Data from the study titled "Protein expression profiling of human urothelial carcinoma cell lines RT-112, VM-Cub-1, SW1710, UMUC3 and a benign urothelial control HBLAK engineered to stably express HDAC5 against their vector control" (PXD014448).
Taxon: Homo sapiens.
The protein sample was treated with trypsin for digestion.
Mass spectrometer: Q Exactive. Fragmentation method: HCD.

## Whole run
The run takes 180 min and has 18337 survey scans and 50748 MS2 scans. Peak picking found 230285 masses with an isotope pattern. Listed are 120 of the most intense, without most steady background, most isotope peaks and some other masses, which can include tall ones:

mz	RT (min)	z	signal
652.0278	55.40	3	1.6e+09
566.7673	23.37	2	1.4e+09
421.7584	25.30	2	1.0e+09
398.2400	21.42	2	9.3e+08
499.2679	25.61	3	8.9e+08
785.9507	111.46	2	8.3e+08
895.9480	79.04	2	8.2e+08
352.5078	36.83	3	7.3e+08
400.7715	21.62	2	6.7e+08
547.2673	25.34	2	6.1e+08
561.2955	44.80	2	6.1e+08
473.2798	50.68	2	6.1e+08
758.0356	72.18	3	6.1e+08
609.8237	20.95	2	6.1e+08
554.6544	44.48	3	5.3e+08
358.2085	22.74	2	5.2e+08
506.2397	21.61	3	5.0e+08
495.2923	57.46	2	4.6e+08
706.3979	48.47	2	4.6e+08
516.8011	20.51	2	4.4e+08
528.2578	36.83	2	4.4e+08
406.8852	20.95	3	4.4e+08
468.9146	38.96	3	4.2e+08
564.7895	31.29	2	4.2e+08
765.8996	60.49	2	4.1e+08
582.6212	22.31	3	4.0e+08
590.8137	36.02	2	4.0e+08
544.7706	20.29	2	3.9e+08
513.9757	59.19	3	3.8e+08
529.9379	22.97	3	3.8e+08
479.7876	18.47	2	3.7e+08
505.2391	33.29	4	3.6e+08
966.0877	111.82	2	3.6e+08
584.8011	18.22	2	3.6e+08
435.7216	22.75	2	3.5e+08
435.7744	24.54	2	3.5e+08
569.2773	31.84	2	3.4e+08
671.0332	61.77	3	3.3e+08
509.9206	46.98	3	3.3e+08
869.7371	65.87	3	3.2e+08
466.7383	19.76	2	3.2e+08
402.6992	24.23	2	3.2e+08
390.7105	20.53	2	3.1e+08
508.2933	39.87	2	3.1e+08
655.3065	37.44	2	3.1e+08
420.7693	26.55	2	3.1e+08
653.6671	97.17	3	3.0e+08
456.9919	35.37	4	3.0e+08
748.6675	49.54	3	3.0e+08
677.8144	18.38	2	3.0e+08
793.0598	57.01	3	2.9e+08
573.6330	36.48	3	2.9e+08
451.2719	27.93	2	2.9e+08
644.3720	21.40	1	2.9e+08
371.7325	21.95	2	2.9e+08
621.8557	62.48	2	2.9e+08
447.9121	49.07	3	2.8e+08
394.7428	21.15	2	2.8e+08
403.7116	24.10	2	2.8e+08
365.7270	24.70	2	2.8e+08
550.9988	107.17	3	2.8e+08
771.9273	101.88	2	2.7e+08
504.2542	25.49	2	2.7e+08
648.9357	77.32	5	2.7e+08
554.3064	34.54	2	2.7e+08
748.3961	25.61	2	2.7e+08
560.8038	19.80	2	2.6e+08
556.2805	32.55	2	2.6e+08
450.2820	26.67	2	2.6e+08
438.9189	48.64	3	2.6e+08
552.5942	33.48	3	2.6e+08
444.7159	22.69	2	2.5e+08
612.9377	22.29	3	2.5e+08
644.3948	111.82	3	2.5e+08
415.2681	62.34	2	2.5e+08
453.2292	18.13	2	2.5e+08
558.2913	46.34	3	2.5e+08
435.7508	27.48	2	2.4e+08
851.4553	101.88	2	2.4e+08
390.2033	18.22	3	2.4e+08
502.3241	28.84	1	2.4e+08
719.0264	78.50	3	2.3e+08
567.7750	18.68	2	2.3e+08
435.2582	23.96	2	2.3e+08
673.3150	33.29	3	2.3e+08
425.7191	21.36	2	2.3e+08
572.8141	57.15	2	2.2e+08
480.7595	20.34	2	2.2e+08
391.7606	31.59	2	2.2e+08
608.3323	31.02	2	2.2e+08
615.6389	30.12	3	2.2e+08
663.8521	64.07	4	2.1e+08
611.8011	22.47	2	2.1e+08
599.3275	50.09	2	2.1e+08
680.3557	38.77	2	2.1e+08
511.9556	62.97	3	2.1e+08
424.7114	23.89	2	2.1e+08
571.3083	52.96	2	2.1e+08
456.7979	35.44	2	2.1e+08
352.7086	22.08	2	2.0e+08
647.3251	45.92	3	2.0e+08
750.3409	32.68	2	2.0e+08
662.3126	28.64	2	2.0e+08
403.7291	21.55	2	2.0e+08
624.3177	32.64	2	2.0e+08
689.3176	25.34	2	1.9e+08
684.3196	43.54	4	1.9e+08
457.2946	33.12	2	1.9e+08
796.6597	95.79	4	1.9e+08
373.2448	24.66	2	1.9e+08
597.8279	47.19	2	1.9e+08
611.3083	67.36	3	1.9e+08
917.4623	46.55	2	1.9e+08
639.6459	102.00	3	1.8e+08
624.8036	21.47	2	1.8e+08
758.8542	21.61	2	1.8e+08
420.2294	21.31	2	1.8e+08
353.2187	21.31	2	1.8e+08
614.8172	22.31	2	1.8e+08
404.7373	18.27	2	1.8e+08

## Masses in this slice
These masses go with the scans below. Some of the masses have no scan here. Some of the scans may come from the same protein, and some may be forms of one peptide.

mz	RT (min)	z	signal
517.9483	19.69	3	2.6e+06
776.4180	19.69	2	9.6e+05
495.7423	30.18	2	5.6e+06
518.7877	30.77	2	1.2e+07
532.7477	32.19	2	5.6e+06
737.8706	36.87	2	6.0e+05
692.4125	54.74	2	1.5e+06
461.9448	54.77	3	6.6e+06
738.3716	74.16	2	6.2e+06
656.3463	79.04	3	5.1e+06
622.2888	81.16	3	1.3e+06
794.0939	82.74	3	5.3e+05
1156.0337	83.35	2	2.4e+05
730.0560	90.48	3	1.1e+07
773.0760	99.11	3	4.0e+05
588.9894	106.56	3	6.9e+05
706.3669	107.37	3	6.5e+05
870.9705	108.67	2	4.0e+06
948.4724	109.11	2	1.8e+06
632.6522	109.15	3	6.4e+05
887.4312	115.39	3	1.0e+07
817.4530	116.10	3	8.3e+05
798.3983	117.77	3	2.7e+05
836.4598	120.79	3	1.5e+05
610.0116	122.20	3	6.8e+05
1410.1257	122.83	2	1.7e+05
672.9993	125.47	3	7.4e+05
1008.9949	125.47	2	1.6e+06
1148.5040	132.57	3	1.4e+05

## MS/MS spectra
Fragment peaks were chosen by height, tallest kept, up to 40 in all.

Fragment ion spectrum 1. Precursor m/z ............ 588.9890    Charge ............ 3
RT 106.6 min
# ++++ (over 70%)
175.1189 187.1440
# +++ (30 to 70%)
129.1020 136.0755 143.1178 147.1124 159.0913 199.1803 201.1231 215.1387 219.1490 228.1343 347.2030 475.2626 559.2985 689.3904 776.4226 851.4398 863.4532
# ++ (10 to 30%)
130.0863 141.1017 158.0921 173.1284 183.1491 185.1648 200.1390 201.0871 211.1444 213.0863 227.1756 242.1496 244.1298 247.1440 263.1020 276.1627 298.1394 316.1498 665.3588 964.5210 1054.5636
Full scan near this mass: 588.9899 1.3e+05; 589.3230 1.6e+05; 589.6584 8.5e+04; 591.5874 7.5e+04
Interpreted peaks:
mz,ion
158.0921,y1-NH3+
175.1189,y1+
219.1490,a2+
247.1440,b2+
276.1627,y2+
298.1394,DSL-H2O internal
316.1498,DSL internal
347.2030,y3+
475.2626,y4+
689.3904,y6+
776.4226,y7+
863.4532,y8+
Peptide call: VFDSLLNLSSTLQATR
Confidence in the match: 99%
Protein: Claudin-1 (CLDN1, O95832)

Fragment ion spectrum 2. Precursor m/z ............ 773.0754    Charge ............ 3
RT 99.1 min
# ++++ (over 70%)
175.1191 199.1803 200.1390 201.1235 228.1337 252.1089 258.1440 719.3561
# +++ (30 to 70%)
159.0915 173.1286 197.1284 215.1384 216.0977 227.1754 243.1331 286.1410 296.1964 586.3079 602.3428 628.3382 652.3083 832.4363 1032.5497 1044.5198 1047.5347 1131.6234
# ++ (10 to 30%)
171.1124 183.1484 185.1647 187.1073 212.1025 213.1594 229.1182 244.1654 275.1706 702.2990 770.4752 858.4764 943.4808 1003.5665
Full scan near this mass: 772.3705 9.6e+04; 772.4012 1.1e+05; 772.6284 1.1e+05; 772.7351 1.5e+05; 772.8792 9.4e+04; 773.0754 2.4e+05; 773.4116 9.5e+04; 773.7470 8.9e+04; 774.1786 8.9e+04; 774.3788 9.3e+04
Interpreted peaks:
mz,ion
258.1440,y2-NH3+
275.1706,y2+
719.3561,y6+
832.4363,y7+
943.4808,y8-NH3+
1044.5198,b10+
1047.5347,y9+
Peptide call: ESLKAELGTDLLSQLSLEDQK
Confidence in the match: 90%
Protein: Structural maintenance of chromosomes protein 3 (SMC3, Q9UQE7)

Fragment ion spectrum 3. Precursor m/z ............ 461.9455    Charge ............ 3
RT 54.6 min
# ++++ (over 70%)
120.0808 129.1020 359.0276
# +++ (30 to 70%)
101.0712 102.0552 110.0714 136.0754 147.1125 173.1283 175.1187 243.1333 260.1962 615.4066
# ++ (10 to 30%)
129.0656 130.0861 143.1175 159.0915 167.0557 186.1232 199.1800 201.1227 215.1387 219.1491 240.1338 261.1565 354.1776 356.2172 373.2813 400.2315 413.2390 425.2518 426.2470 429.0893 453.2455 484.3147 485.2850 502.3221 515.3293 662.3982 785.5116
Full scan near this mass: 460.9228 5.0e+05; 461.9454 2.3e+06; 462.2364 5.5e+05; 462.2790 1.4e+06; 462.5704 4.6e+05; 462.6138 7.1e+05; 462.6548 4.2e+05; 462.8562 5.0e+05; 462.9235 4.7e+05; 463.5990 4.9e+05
Interpreted peaks:
mz,ion
101.0712,immonium Q
102.0552,a1+
129.1020,y1-H2O+
130.0861,y1-NH3+
147.1125,y1+
240.1338,b2-H2O+
260.1962,y2+
354.1776,b3-H2O+
356.2172,IIE internal
373.2813,y3+
413.2390,GIIE internal
453.2455,b4-H2O+
484.3147,y4-H2O+
502.3221,y4+
615.4066,y5+
785.5116,y7+
Peptide call: EKNVQGIIEILK
Confidence in the match: 99%
Protein: Leucine-rich PPR motif-containing protein, mitochondrial (LRPPRC, P42704)

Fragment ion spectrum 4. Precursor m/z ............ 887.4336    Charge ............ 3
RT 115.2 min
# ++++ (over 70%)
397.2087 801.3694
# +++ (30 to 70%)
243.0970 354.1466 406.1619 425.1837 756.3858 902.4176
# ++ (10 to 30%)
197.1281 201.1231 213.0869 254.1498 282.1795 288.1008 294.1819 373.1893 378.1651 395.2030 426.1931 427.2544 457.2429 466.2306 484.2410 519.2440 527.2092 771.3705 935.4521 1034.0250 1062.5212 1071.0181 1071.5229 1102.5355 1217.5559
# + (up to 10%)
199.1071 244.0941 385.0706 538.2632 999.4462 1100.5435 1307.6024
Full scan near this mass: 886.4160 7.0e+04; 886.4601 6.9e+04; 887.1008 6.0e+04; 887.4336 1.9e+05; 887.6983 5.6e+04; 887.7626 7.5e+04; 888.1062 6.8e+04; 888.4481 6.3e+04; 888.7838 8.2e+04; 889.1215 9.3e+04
Interpreted peaks:
mz,ion
244.0941,b2+
294.1819,y2+
426.1931,y6++
457.2429,y3+
935.4521,y15++
1062.5212,y18-NH3++
1071.0181,y18++
1071.5229,y18++ isotope
1102.5355,b19++
1307.6024,y10+
Peptide call: [+43.0058]-AEYLASIFGTEKDKVNC[+57.0215]SFYFK
Confidence in the match: 30%
Protein: Splicing factor U2AF 35 kDa subunit (U2AF1, Q01081) (or a close relative), if the peptide is right

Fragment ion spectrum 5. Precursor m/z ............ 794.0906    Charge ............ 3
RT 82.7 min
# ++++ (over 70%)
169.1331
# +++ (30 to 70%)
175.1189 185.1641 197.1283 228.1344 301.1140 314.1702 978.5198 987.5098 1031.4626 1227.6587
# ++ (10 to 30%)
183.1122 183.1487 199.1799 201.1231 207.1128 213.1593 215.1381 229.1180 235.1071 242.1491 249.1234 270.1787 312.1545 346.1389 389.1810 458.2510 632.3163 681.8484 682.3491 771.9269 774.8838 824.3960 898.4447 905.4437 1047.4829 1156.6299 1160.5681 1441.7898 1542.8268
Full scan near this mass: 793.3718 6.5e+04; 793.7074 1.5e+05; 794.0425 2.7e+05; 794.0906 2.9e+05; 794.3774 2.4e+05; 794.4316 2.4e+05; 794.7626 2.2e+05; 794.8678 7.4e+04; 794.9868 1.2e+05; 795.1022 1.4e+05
Interpreted peaks:
mz,ion
201.1231,a2+
229.1180,b2+
301.1140,N[+0.9840]GQ internal
312.1545,DPV internal
771.9269,y14++
978.5198,y18++
1156.6299,y10+
1227.6587,y11+
1441.7898,y13+
1542.8268,y14+
Peptide call: IDPVN[+0.9840]GQITTIAVLDRESPNVK
Confidence in the match: 85%
Protein: Cadherin-2 (CDH2, P19022)

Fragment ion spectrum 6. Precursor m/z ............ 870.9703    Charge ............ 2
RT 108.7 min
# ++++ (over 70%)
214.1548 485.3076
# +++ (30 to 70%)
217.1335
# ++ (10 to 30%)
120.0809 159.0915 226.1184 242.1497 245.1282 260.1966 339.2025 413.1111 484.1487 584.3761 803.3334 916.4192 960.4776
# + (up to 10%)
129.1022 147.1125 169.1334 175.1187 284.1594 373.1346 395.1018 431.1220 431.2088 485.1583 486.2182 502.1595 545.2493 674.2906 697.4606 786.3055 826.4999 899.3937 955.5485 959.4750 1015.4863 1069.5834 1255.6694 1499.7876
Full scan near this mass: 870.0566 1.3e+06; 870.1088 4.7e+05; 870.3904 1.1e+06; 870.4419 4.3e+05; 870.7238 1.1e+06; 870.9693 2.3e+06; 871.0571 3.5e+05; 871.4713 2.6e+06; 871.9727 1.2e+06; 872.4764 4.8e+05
Interpreted peaks:
mz,ion
120.0809,immonium F
129.1022,y1-H2O+
147.1125,y1+
159.0915,immonium W
214.1548,a2+
217.1335,PF-CO internal
226.1184,PQ internal
242.1497,b2+
245.1282,PF internal
260.1966,y2+
339.2025,b3+
373.1346,NEE internal
431.2088,PFW internal
485.3076,y4+
486.2182,NEEI internal
545.2493,PFWN internal
584.3761,y5+
674.2906,PFWNE internal
697.4606,y6+
803.3334,PFWNEE internal
826.4999,y7+
955.5485,y8+
1069.5834,y9+
1255.6694,y10+
1499.7876,y12+
Peptide call: [+57.0215]-ALPFWNEEIVPQIK
Confidence in the match: 75%
Protein: Phosphoglycerate mutase 1 (PGAM1, P18669) (or a close relative), if the peptide is right

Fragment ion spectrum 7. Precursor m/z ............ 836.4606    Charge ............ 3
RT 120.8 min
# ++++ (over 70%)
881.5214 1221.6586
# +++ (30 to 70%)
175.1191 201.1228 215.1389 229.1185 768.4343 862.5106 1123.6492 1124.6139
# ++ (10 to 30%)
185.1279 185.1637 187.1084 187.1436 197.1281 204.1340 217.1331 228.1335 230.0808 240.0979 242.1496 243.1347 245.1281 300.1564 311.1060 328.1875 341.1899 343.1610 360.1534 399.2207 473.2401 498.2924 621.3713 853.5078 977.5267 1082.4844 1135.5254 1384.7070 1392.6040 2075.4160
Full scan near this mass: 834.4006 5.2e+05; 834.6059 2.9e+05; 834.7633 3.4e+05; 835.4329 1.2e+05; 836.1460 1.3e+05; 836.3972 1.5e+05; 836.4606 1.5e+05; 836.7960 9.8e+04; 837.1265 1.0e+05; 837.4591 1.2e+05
Interpreted peaks:
mz,ion
175.1191,y1+
187.1084,SV internal
197.1281,VP internal
201.1228,DL-CO internal
215.1389,IE-CO internal
217.1331,PF-CO internal
229.1185,DL internal
242.1496,LQ internal
243.1347,IE internal
245.1281,PF internal
300.1564,PTT internal
360.1534,PFD internal
399.2207,VPTT internal
473.2401,PFDL internal
621.3713,y5+
768.4343,b7+
862.5106,y7+
881.5214,b8+
977.5267,y8+
1123.6492,b10+
1124.6139,y9+
1221.6586,y10+
1384.7070,y11+
Peptide call: [+57.0215]-VRVPTTGIIEYPFDLQSVIFR
Confidence in the match: 35%
Protein: Guanine nucleotide-binding protein G(q) subunit alpha (GNAQ, P50148), if the peptide is right

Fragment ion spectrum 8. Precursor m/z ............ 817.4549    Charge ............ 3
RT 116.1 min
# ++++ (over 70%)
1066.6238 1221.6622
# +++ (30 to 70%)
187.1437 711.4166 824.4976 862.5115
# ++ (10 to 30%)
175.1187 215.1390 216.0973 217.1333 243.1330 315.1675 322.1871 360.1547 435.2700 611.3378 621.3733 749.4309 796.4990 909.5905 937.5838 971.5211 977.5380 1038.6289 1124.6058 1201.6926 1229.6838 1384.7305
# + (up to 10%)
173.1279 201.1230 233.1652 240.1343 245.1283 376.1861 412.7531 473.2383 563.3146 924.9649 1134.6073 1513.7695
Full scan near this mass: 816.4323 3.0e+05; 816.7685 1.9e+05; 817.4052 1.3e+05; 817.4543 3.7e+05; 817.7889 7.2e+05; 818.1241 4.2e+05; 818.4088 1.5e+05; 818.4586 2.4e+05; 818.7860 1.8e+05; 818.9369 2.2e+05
Interpreted peaks:
mz,ion
175.1187,y1+
215.1390,IE-CO internal
216.0973,QS internal
217.1333,PF-CO internal
243.1330,IE internal
245.1283,PF internal
315.1675,QSV internal
322.1871,y2+
360.1547,PFD internal
376.1861,FDL internal
412.7531,b8++
435.2700,y3+
473.2383,PFDL internal
611.3378,y10++
621.3733,y5+
711.4166,b7+
749.4309,y6+
796.4990,a8+
824.4976,b8+
862.5115,y7+
909.5905,a9+
937.5838,b9+
977.5380,y8+
1038.6289,a10+
1066.6238,b10+
1124.6058,y9+
1201.6926,a11+
1221.6622,y10+
1229.6838,b11+
1384.7305,y11+
1513.7695,y12+
Peptide call: VRVPTTGIIEYPFDLQSVIFR
Confidence in the match: 99%
Protein: Guanine nucleotide-binding protein G(q) subunit alpha (GNAQ, P50148)

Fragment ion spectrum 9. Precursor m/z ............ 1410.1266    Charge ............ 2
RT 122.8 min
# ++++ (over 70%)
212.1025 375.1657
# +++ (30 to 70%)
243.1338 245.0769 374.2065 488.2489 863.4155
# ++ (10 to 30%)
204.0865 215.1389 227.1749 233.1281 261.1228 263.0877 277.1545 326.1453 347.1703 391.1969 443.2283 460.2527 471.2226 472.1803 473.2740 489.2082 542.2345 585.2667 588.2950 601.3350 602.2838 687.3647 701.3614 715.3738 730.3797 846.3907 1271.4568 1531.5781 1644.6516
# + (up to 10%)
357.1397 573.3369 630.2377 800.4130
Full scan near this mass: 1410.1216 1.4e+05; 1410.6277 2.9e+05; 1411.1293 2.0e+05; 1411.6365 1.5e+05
Interpreted peaks:
mz,ion
245.0769,y2-H2O+
263.0877,y2+
357.1397,b4-H2O+
630.2377,b7-H2O+
846.3907,y7-NH3+
863.4155,y7+
1271.4568,b12+
1531.5781,b14+
1644.6516,b15+
Peptide call: GSTEGSESYEEDPYLVVNPNYLLED
Confidence in the match: 60%
Protein: DNA replication licensing factor MCM6 (MCM6, Q14566), if the peptide is right

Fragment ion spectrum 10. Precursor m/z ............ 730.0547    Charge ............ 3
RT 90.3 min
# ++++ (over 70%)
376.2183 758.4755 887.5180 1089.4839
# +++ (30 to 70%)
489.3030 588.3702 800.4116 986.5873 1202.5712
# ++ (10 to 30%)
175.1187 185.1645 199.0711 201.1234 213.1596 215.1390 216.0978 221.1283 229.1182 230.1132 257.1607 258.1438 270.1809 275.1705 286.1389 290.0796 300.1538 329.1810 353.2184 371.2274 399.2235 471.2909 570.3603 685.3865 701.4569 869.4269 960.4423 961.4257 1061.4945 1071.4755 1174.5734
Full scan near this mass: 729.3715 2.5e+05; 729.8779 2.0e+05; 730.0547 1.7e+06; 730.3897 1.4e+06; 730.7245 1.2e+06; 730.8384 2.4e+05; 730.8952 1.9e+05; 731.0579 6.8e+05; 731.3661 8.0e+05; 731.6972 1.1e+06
Interpreted peaks:
mz,ion
185.1645,LV-CO internal
201.1234,ID-CO internal
213.1596,LV internal
215.1390,TI internal
216.0978,GGT internal
229.1182,ID internal
230.1132,TQ internal
257.1607,y2-H2O+
258.1438,y2-NH3+
270.1809,GLV internal
275.1705,y2+
286.1389,VEG internal
290.0796,C[+57.0215]E internal
300.1538,EGL internal
329.1810,LGGT internal
371.2274,y7-NH3++
376.2183,y3+
399.2235,LVEG internal
471.2909,y4-H2O+
489.3030,y4+
570.3603,b6+
588.3702,y5+
685.3865,b7+
701.4569,y6+
758.4755,y7+
800.4116,b8+
887.5180,y8+
960.4423,b9+
986.5873,y9+
1061.4945,a10+
1071.4755,b10-H2O+
1089.4839,b10+
1174.5734,a11+
1202.5712,b11+
Peptide call: KLGGTIDDC[+57.0215]ELVEGLVLTQK
Confidence in the match: 99%
Protein: T-complex protein 1 subunit delta (CCT4, P50991)

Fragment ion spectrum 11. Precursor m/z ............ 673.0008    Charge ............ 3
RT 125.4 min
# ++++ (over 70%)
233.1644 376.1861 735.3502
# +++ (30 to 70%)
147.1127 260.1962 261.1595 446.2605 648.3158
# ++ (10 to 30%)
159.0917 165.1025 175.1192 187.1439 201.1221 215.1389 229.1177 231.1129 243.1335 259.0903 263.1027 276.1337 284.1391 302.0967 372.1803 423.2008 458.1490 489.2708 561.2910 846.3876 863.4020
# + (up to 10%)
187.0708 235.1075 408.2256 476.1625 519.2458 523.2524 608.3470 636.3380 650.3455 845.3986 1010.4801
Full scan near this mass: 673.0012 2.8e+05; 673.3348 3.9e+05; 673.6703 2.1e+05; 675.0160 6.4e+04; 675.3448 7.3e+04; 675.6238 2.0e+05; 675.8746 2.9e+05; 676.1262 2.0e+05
Interpreted peaks:
mz,ion
147.1127,y1+
187.0708,GE internal
201.1221,LD-CO internal
215.1389,LE-CO internal
229.1177,LD internal
233.1644,a2+
235.1075,DF-CO internal
243.1335,LE internal
259.0903,EE internal
260.1962,y2+
261.1595,b2+
263.1027,DF internal
276.1337,FQ internal
302.0967,DGE internal
376.1861,FLD internal
423.2008,y8-H2O++
446.2605,y4+
489.2708,b4+
519.2458,FLEE internal
523.2524,FLDF internal
561.2910,y5+
608.3470,a5+
636.3380,b5+
648.3158,y6+
735.3502,y7+
845.3986,y8-H2O+
846.3876,y8-NH3+
863.4020,y8+
1010.4801,y9+
Peptide call: LFLDFLEEFQSSDGEIK
Confidence in the match: 99%
Protein: DNA replication licensing factor MCM6 (MCM6, Q14566)

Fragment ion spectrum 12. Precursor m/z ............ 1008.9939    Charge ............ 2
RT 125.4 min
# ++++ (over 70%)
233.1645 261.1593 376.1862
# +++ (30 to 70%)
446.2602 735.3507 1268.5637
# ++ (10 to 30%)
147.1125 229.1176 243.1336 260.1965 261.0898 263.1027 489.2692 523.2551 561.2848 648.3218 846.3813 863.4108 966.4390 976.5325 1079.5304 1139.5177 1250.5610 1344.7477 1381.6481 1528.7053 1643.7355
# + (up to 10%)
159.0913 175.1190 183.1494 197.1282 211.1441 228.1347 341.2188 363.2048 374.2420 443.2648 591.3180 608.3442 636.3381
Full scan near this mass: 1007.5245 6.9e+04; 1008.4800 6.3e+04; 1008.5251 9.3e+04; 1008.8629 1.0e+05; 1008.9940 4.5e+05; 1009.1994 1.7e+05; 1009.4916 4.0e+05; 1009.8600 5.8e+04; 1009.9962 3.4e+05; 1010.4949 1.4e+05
Same neutral mass as scan 11, at another charge and at about the same time. The peaks in common include scan 11's b5+, y1+, y2+, y4+, y5+, y6+, y7+ and y8+.
Interpreted peaks:
mz,ion
147.1125,y1+
229.1176,LD internal
233.1645,a2+
243.1336,LE internal
260.1965,y2+
261.1593,b2+
263.1027,DF internal
374.2420,b3+
376.1862,FLD internal
446.2602,y4+
489.2692,b4+
523.2551,FLDF internal
561.2848,y5+
608.3442,a5+
636.3381,b5+
648.3218,y6+
735.3507,y7+
846.3813,y8-NH3+
863.4108,y8+
1139.5177,y10+
1250.5610,y11-H2O+
1268.5637,y11+
1381.6481,y12+
1528.7053,y13+
1643.7355,y14+
Peptide call: LFLDFLEEFQSSDGEIK
Confidence in the match: 99%
Protein: DNA replication licensing factor MCM6 (MCM6, Q14566)

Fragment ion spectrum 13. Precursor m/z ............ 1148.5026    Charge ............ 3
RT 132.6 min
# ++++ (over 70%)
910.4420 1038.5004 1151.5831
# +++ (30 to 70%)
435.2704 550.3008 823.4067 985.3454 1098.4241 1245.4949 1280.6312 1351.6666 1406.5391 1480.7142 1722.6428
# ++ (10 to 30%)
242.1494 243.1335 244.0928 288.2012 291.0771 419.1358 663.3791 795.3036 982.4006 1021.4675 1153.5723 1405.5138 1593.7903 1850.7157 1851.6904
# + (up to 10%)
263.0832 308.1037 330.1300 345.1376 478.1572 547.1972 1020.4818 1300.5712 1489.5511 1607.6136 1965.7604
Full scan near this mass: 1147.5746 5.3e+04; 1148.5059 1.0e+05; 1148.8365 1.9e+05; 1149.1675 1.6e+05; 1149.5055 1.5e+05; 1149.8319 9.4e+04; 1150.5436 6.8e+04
Interpreted peaks:
mz,ion
242.1494,QL internal
243.1335,LE internal
244.0928,QD internal
263.0832,a2+
288.2012,y2+
291.0771,b2+
308.1037,FC[+57.0215] internal
330.1300,EAE internal
345.1376,TDQ internal
419.1358,b3+
435.2704,y3+
478.1572,C[+57.0215]TTD internal
547.1972,b4+
550.3008,y4+
663.3791,y5+
795.3036,b13-H2O++
823.4067,y6+
910.4420,y7+
982.4006,b16++
985.3454,b8+
1020.4818,y8-H2O+
1021.4675,y8-NH3+
1038.5004,y8+
1098.4241,b9+
1151.5831,y9+
1245.4949,b10+
1280.6312,y10+
1351.6666,y11+
1405.5138,b11+
1480.7142,y12+
1489.5511,b12-NH3+
1593.7903,y13+
1607.6136,b13+
1722.6428,b14+
1850.7157,b15+
Peptide call: C[+39.9949]FQQDDAHIFC[+57.0215]TTDQLEAEIQSC[+57.0215]LDFLR
Confidence in the match: 75%
Protein: Threonine--tRNA ligase, mitochondrial (TARS2, Q9BW92), if the peptide is right

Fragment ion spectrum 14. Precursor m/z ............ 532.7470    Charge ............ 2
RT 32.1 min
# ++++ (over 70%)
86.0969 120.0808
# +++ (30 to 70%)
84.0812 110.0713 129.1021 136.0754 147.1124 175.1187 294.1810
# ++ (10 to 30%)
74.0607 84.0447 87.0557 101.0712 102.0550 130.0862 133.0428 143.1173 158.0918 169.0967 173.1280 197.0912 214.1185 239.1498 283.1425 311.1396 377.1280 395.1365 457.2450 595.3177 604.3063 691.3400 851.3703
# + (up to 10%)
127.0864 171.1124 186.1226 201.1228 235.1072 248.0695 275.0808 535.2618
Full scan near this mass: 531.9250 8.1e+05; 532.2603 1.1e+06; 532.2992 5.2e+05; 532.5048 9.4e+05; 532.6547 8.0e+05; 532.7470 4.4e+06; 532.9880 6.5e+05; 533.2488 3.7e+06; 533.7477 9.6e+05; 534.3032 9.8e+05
Interpreted peaks:
mz,ion
84.0812,immonium K-NH3
87.0557,immonium N
120.0808,immonium F
129.1021,y1-H2O+
130.0862,y1-NH3+
133.0428,immonium C(cam)
136.0754,immonium Y
147.1124,y1+
186.1226,a2+
197.0912,b2-NH3+
214.1185,b2+
294.1810,y2+
377.1280,C[+57.0215]SF-H2O internal
395.1365,C[+57.0215]SF internal
457.2450,y3+
604.3063,y4+
691.3400,y5+
851.3703,y6+
Peptide call: VNC[+57.0215]SFYFK
Confidence in the match: 99%
Protein: Splicing factor U2AF 35 kDa subunit (U2AF1, Q01081) (or a close relative)

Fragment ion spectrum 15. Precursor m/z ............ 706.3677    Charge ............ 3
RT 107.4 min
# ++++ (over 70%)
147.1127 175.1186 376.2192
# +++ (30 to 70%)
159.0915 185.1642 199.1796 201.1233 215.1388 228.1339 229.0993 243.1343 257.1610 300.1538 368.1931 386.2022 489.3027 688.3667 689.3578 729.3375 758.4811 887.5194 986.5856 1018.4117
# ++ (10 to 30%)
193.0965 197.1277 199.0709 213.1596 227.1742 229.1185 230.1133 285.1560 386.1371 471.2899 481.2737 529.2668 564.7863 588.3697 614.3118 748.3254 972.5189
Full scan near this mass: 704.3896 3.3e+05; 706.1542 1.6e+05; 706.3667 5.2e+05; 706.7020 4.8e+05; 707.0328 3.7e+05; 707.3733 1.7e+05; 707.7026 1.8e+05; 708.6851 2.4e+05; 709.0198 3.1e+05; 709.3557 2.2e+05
Relative to scan 10, the neutral mass is about 71.06 Da lighter. The peaks in common include that scan's y3+, y4+, y5+, y7+, y8+ and y9+. Shifted by that mass: that scan's b7+ to 614.3118 (b6+ here), b8+ to 729.3375 (b7+ here), b10+ to 1018.4117 (b9+ here).
Interpreted peaks:
mz,ion
147.1127,y1+
185.1642,LV-CO internal
197.1277,TI-H2O internal
201.1233,ID-CO internal
213.1596,LV internal
215.1388,TI internal
228.1339,b2+
229.1185,ID internal
230.1133,TQ internal
243.1343,EL internal
257.1610,a3+
285.1560,b3+
300.1538,EGL internal
368.1931,b4-H2O+
376.2192,y3+
386.2022,b4+
471.2899,y4-H2O+
481.2737,b5-H2O+
489.3027,y4+
588.3697,y5+
614.3118,b6+
729.3375,b7+
758.4811,y7+
887.5194,y8+
986.5856,y9+
1018.4117,b9+
Peptide call: [+57.0215]-LGGTIDDC[+57.0215]ELVEGLVLTQK
Confidence in the match: 75%
Protein: T-complex protein 1 subunit delta (CCT4, P50991), if the peptide is right

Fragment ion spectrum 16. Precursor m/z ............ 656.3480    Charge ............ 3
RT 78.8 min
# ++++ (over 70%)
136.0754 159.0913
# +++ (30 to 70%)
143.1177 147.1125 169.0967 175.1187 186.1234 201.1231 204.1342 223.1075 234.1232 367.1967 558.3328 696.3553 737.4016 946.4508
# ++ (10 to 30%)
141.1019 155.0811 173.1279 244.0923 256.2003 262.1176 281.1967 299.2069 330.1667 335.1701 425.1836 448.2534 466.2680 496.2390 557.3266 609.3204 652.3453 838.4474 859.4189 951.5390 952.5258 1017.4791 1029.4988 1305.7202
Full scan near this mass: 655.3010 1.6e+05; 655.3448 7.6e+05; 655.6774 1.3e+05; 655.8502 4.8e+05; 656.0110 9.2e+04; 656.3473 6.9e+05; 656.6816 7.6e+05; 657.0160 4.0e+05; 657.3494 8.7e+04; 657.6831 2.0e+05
Interpreted peaks:
mz,ion
136.0754,immonium Y
141.1019,b3-H2O++
147.1125,y1+
155.0811,PG internal
159.0913,immonium W
169.0967,b2-NH3+
173.1279,SL-CO internal
186.1234,b2+
201.1231,SL internal
204.1342,y2+
281.1967,b3-H2O+
299.2069,b3+
330.1667,SLE internal
367.1967,y3+
466.2680,PGPTL internal
496.2390,y4+
609.3204,y5+
652.3453,PGPTLW internal
696.3553,y6+
859.4189,y7+
946.4508,y8+
1017.4791,y9+
Peptide call: GKLPGPTLWASYSLEYGK
Confidence in the match: 99%
Protein: Adenine phosphoribosyltransferase (APRT, P07741)

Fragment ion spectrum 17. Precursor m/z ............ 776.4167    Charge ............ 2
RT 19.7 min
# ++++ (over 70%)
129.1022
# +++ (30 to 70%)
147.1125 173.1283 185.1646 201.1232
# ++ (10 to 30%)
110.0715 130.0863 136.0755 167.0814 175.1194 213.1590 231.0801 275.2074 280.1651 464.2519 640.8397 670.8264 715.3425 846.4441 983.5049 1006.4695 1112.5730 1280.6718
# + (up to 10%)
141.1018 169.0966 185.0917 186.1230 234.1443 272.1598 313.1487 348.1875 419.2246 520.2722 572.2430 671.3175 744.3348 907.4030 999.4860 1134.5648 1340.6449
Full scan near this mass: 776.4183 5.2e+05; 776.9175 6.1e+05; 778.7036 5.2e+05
Interpreted peaks:
mz,ion
110.0715,immonium H
129.1022,y1-H2O+
130.0863,y1-NH3+
136.0755,immonium Y
141.1018,AP-CO internal
147.1125,y1+
167.0814,PS-H2O internal
169.0966,AP internal
173.1283,a2+
185.0917,PS internal
201.1232,b2+
272.1598,b3+
275.2074,y2+
640.8397,y11++
846.4441,y7+
983.5049,y8+
1280.6718,y11+
Peptide call: SLAPSIHGHDYVKK
Confidence in the match: 90%
Protein: DNA replication licensing factor MCM3 (MCM3, P25205)

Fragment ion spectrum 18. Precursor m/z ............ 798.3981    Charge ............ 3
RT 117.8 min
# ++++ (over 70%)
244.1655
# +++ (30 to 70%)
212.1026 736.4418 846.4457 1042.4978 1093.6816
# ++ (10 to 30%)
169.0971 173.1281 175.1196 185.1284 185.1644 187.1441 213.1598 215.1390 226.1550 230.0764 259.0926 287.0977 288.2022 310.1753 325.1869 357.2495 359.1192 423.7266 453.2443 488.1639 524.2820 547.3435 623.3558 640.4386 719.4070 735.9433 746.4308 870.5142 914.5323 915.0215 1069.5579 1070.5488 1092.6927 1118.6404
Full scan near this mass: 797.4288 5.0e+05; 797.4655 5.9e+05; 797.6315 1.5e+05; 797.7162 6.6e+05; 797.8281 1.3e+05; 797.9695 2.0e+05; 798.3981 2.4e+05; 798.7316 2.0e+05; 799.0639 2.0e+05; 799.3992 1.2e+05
Interpreted peaks:
mz,ion
175.1196,y1+
288.2022,y2+
423.7266,y8++
846.4457,y8+
1042.4978,b8+
Peptide call: AYLREDFFWAFTPAAGDFIR
Confidence in the match: 60%
Protein: Alpha-1,3-mannosyl-glycoprotein 4-beta-N-acetylglucosaminyltransferase B (MGAT4B, Q9UQ53), if the peptide is right

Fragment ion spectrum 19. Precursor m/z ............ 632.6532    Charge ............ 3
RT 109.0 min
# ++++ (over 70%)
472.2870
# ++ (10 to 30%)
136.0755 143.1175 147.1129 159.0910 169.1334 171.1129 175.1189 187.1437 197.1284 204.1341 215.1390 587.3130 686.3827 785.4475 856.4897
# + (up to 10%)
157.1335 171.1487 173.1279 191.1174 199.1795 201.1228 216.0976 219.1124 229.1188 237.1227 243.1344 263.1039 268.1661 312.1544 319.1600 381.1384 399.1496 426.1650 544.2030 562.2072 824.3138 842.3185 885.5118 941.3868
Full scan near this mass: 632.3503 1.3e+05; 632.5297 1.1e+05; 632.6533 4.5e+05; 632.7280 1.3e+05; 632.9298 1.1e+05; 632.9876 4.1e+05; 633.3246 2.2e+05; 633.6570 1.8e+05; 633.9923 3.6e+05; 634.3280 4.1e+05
Interpreted peaks:
mz,ion
136.0755,immonium Y
143.1175,VA-CO internal
169.1334,PV-CO internal
171.1129,VA internal
173.1279,VT-CO internal
175.1189,y1+
197.1284,PV internal
201.1228,VT internal
263.1039,FD internal
312.1544,VDP internal
399.1496,b4-H2O+
426.1650,YFD internal
472.2870,y4+
587.3130,y5+
686.3827,y6+
785.4475,y7+
824.3138,b7-H2O+
842.3185,b7+
856.4897,y8+
941.3868,b8+
Peptide call: EGETYFDVVAVVDPVTR
Confidence in the match: 99%
Protein: UDP-glucose:glycoprotein glucosyltransferase 1 (UGGT1, Q9NYU2)

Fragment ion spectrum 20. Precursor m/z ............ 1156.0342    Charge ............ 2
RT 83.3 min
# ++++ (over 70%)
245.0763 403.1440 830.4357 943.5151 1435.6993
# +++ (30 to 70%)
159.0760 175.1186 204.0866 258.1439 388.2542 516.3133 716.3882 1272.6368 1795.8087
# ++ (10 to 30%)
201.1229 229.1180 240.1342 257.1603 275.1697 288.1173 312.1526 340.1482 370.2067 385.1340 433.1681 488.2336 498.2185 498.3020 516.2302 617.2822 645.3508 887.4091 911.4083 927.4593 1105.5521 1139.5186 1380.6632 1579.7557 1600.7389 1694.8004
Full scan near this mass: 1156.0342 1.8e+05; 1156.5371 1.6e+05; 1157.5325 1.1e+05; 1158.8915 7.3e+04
Interpreted peaks:
mz,ion
159.0760,b2+
201.1229,DL-CO internal
229.1180,DL internal
245.0763,ED internal
257.1603,y2-H2O+
258.1439,y2-NH3+
275.1697,y2+
288.1173,b3+
370.2067,QLQ internal
385.1340,b4-H2O+
388.2542,y3+
403.1440,b4+
488.2336,a5+
498.2185,b5-H2O+
498.3020,y4-H2O+
516.2302,b5+
516.3133,y4+
617.2822,b6+
645.3508,y5+
716.3882,y6+
830.4357,y7+
943.5151,y8+
1272.6368,y11+
1435.6993,y12+
1579.7557,y14+
1694.8004,y15+
1795.8087,y16+
Peptide call: SAEDLTDGSYDDVLNAEQLQK
Confidence in the match: 99%
Protein: a variant or close relative of Armadillo repeat-containing protein 10 (ARMC10, Q8N2F6)

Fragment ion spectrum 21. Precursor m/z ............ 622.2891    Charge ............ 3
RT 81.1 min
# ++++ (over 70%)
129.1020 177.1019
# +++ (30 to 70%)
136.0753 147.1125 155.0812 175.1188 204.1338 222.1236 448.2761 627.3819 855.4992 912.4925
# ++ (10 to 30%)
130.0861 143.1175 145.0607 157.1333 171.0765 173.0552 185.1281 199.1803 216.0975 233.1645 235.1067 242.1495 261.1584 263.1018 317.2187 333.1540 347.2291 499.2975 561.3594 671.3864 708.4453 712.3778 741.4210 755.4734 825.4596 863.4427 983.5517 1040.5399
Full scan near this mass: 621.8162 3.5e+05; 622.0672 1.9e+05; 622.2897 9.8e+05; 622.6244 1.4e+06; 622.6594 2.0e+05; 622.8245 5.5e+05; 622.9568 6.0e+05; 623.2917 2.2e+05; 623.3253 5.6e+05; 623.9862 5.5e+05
Interpreted peaks:
mz,ion
129.1020,y1-H2O+
130.0861,y1-NH3+
136.0753,immonium Y
147.1125,y1+
155.0812,b2+
204.1338,y2+
317.2187,y3+
863.4427,y7+
Peptide call: GPSTEYGFYHDFFLGK
Confidence in the match: 90%
Protein: Threonine--tRNA ligase, mitochondrial (TARS2, Q9BW92)

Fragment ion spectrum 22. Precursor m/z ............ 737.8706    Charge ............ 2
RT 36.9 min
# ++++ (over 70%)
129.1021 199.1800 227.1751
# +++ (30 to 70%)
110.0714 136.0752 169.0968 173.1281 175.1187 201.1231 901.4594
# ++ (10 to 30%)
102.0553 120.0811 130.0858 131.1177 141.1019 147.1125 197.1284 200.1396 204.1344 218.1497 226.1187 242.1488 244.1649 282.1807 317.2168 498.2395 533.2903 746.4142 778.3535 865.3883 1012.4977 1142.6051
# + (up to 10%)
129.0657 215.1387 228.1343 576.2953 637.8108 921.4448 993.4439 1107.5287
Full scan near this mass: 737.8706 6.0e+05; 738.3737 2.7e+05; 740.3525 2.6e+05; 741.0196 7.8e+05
Interpreted peaks:
mz,ion
129.1021,y1-H2O+
130.0858,y1-NH3+
147.1125,y1+
173.1281,a2+
201.1231,b2+
204.1344,y2+
282.1807,IPA internal
317.2168,y3+
576.2953,y6+
637.8108,y13++
778.3535,y8+
865.3883,y9+
993.4439,y10+
Peptide call: SIPALQSSDSGDLGK
Confidence in the match: 99%
Protein: Zinc finger transcription factor Trps1 (TRPS1, Q9UHF7)

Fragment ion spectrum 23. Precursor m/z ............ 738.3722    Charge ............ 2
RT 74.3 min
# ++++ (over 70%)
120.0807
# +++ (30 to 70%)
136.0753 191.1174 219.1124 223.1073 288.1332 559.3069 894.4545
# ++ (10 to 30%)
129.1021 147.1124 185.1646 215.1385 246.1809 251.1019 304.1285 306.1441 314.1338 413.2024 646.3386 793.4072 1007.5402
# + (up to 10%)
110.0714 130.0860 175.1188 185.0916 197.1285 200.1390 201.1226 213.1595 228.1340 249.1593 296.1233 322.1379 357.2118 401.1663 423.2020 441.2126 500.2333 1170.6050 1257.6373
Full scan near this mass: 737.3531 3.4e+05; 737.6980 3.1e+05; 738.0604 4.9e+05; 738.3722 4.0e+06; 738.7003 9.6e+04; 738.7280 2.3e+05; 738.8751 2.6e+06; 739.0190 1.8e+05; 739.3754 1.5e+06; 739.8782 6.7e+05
Interpreted peaks:
mz,ion
120.0807,immonium F
129.1021,y1-H2O+
130.0860,y1-NH3+
136.0753,immonium Y
147.1124,y1+
185.0916,SP internal
191.1174,a2+
197.1285,LT-H2O internal
215.1385,LT internal
219.1124,b2+
223.1073,SY-CO internal
246.1809,y2+
251.1019,SY internal
288.1332,b3-H2O+
296.1233,PSE-H2O internal
304.1285,ASY-H2O internal
306.1441,b3+
314.1338,PSE internal
322.1379,ASY internal
357.2118,y3-H2O+
401.1663,SPSE internal
413.2024,PSEV internal
559.3069,y5+
646.3386,y6+
793.4072,y7+
894.4545,y8+
1007.5402,y9+
1170.6050,y10+
1257.6373,y11+
Peptide call: FASYLTFSPSEVK
Confidence in the match: 99%
Protein: Delta-1-pyrroline-5-carboxylate synthase (ALDH18A1, P54886)

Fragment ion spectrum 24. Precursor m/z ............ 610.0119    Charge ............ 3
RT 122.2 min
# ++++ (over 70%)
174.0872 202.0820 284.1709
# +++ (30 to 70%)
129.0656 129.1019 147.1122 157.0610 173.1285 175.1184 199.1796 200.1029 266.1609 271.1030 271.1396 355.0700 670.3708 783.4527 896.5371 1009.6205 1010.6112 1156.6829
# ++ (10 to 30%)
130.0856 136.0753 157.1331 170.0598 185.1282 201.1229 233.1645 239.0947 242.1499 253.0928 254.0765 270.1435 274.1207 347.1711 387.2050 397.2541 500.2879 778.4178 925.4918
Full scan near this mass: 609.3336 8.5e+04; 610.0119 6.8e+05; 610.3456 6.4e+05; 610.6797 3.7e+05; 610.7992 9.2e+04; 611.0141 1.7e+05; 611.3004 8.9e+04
Interpreted peaks:
mz,ion
129.0656,AG internal
129.1019,y1-H2O+
130.0856,y1-NH3+
147.1122,y1+
157.1331,LA-CO internal
173.1285,SL-CO internal
174.0872,a2+
185.1282,LA internal
200.1029,AGA internal
201.1229,SL internal
202.0820,b2+
242.1499,LAG internal
266.1609,y2-H2O+
271.1030,b3-H2O+
271.1396,AGAA internal
274.1207,LC[+57.0215] internal
284.1709,y2+
347.1711,GAAF internal
387.2050,LLC[+57.0215] internal
397.2541,y3+
500.2879,LLLC[+57.0215] internal
670.3708,y5+
783.4527,y6+
896.5371,y7+
1009.6205,y8+
1156.6829,y9+
Peptide call: NSSLAGAAFLLLC[+57.0215]LLHK
Confidence in the match: 99%
Protein: ATP-binding cassette sub-family D member 3 (ABCD3, P28288)

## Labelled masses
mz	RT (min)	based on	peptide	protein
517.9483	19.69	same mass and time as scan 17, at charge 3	SLAPSIHGHDYVKK	MCM3
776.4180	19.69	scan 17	SLAPSIHGHDYVKK	MCM3
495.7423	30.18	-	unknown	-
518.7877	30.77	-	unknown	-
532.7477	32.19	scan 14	VNC[+57.0215]SFYFK	U2AF1 (or a close relative)
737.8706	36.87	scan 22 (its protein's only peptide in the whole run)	SIPALQSSDSGDLGK	TRPS1 (rests on one peptide)
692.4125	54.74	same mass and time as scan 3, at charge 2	EKNVQGIIEILK	LRPPRC
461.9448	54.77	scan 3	EKNVQGIIEILK	LRPPRC
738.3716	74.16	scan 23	FASYLTFSPSEVK	ALDH18A1
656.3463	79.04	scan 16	GKLPGPTLWASYSLEYGK	APRT
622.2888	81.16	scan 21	GPSTEYGFYHDFFLGK	TARS2
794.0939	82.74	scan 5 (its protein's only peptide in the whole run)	IDPVN[+0.9840]GQITTIAVLDRESPNVK	CDH2 (rests on one peptide)
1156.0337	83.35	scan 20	SAEDLTDGSYDDVLNAEQLQK	a variant or close relative of ARMC10
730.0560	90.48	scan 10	KLGGTIDDC[+57.0215]ELVEGLVLTQK	CCT4
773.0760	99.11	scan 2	ESLKAELGTDLLSQLSLEDQK	SMC3
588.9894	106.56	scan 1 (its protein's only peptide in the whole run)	VFDSLLNLSSTLQATR	CLDN1 (rests on one peptide)
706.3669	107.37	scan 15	[+57.0215]-LGGTIDDC[+57.0215]ELVEGLVLTQK (uncertain)	CCT4, if the peptide is right
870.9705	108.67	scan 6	[+57.0215]-ALPFWNEEIVPQIK (uncertain)	PGAM1 (or a close relative), if the peptide is right
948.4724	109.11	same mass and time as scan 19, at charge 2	EGETYFDVVAVVDPVTR	UGGT1
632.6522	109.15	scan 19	EGETYFDVVAVVDPVTR	UGGT1
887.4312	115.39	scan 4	[+43.0058]-AEYLASIFGTEKDKVNC[+57.0215]SFYFK (only a guess)	U2AF1 (or a close relative), if the peptide is right
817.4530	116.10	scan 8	VRVPTTGIIEYPFDLQSVIFR	GNAQ
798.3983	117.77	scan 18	AYLREDFFWAFTPAAGDFIR (uncertain)	MGAT4B, if the peptide is right
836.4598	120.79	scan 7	[+57.0215]-VRVPTTGIIEYPFDLQSVIFR (only a guess)	GNAQ, if the peptide is right
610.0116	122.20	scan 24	NSSLAGAAFLLLC[+57.0215]LLHK	ABCD3
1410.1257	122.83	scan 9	GSTEGSESYEEDPYLVVNPNYLLED (uncertain)	MCM6, if the peptide is right
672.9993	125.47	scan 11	LFLDFLEEFQSSDGEIK	MCM6
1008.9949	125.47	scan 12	LFLDFLEEFQSSDGEIK	MCM6
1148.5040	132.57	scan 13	C[+39.9949]FQQDDAHIFC[+57.0215]TTDQLEAEIQSC[+57.0215]LDFLR (uncertain)	TARS2, if the peptide is right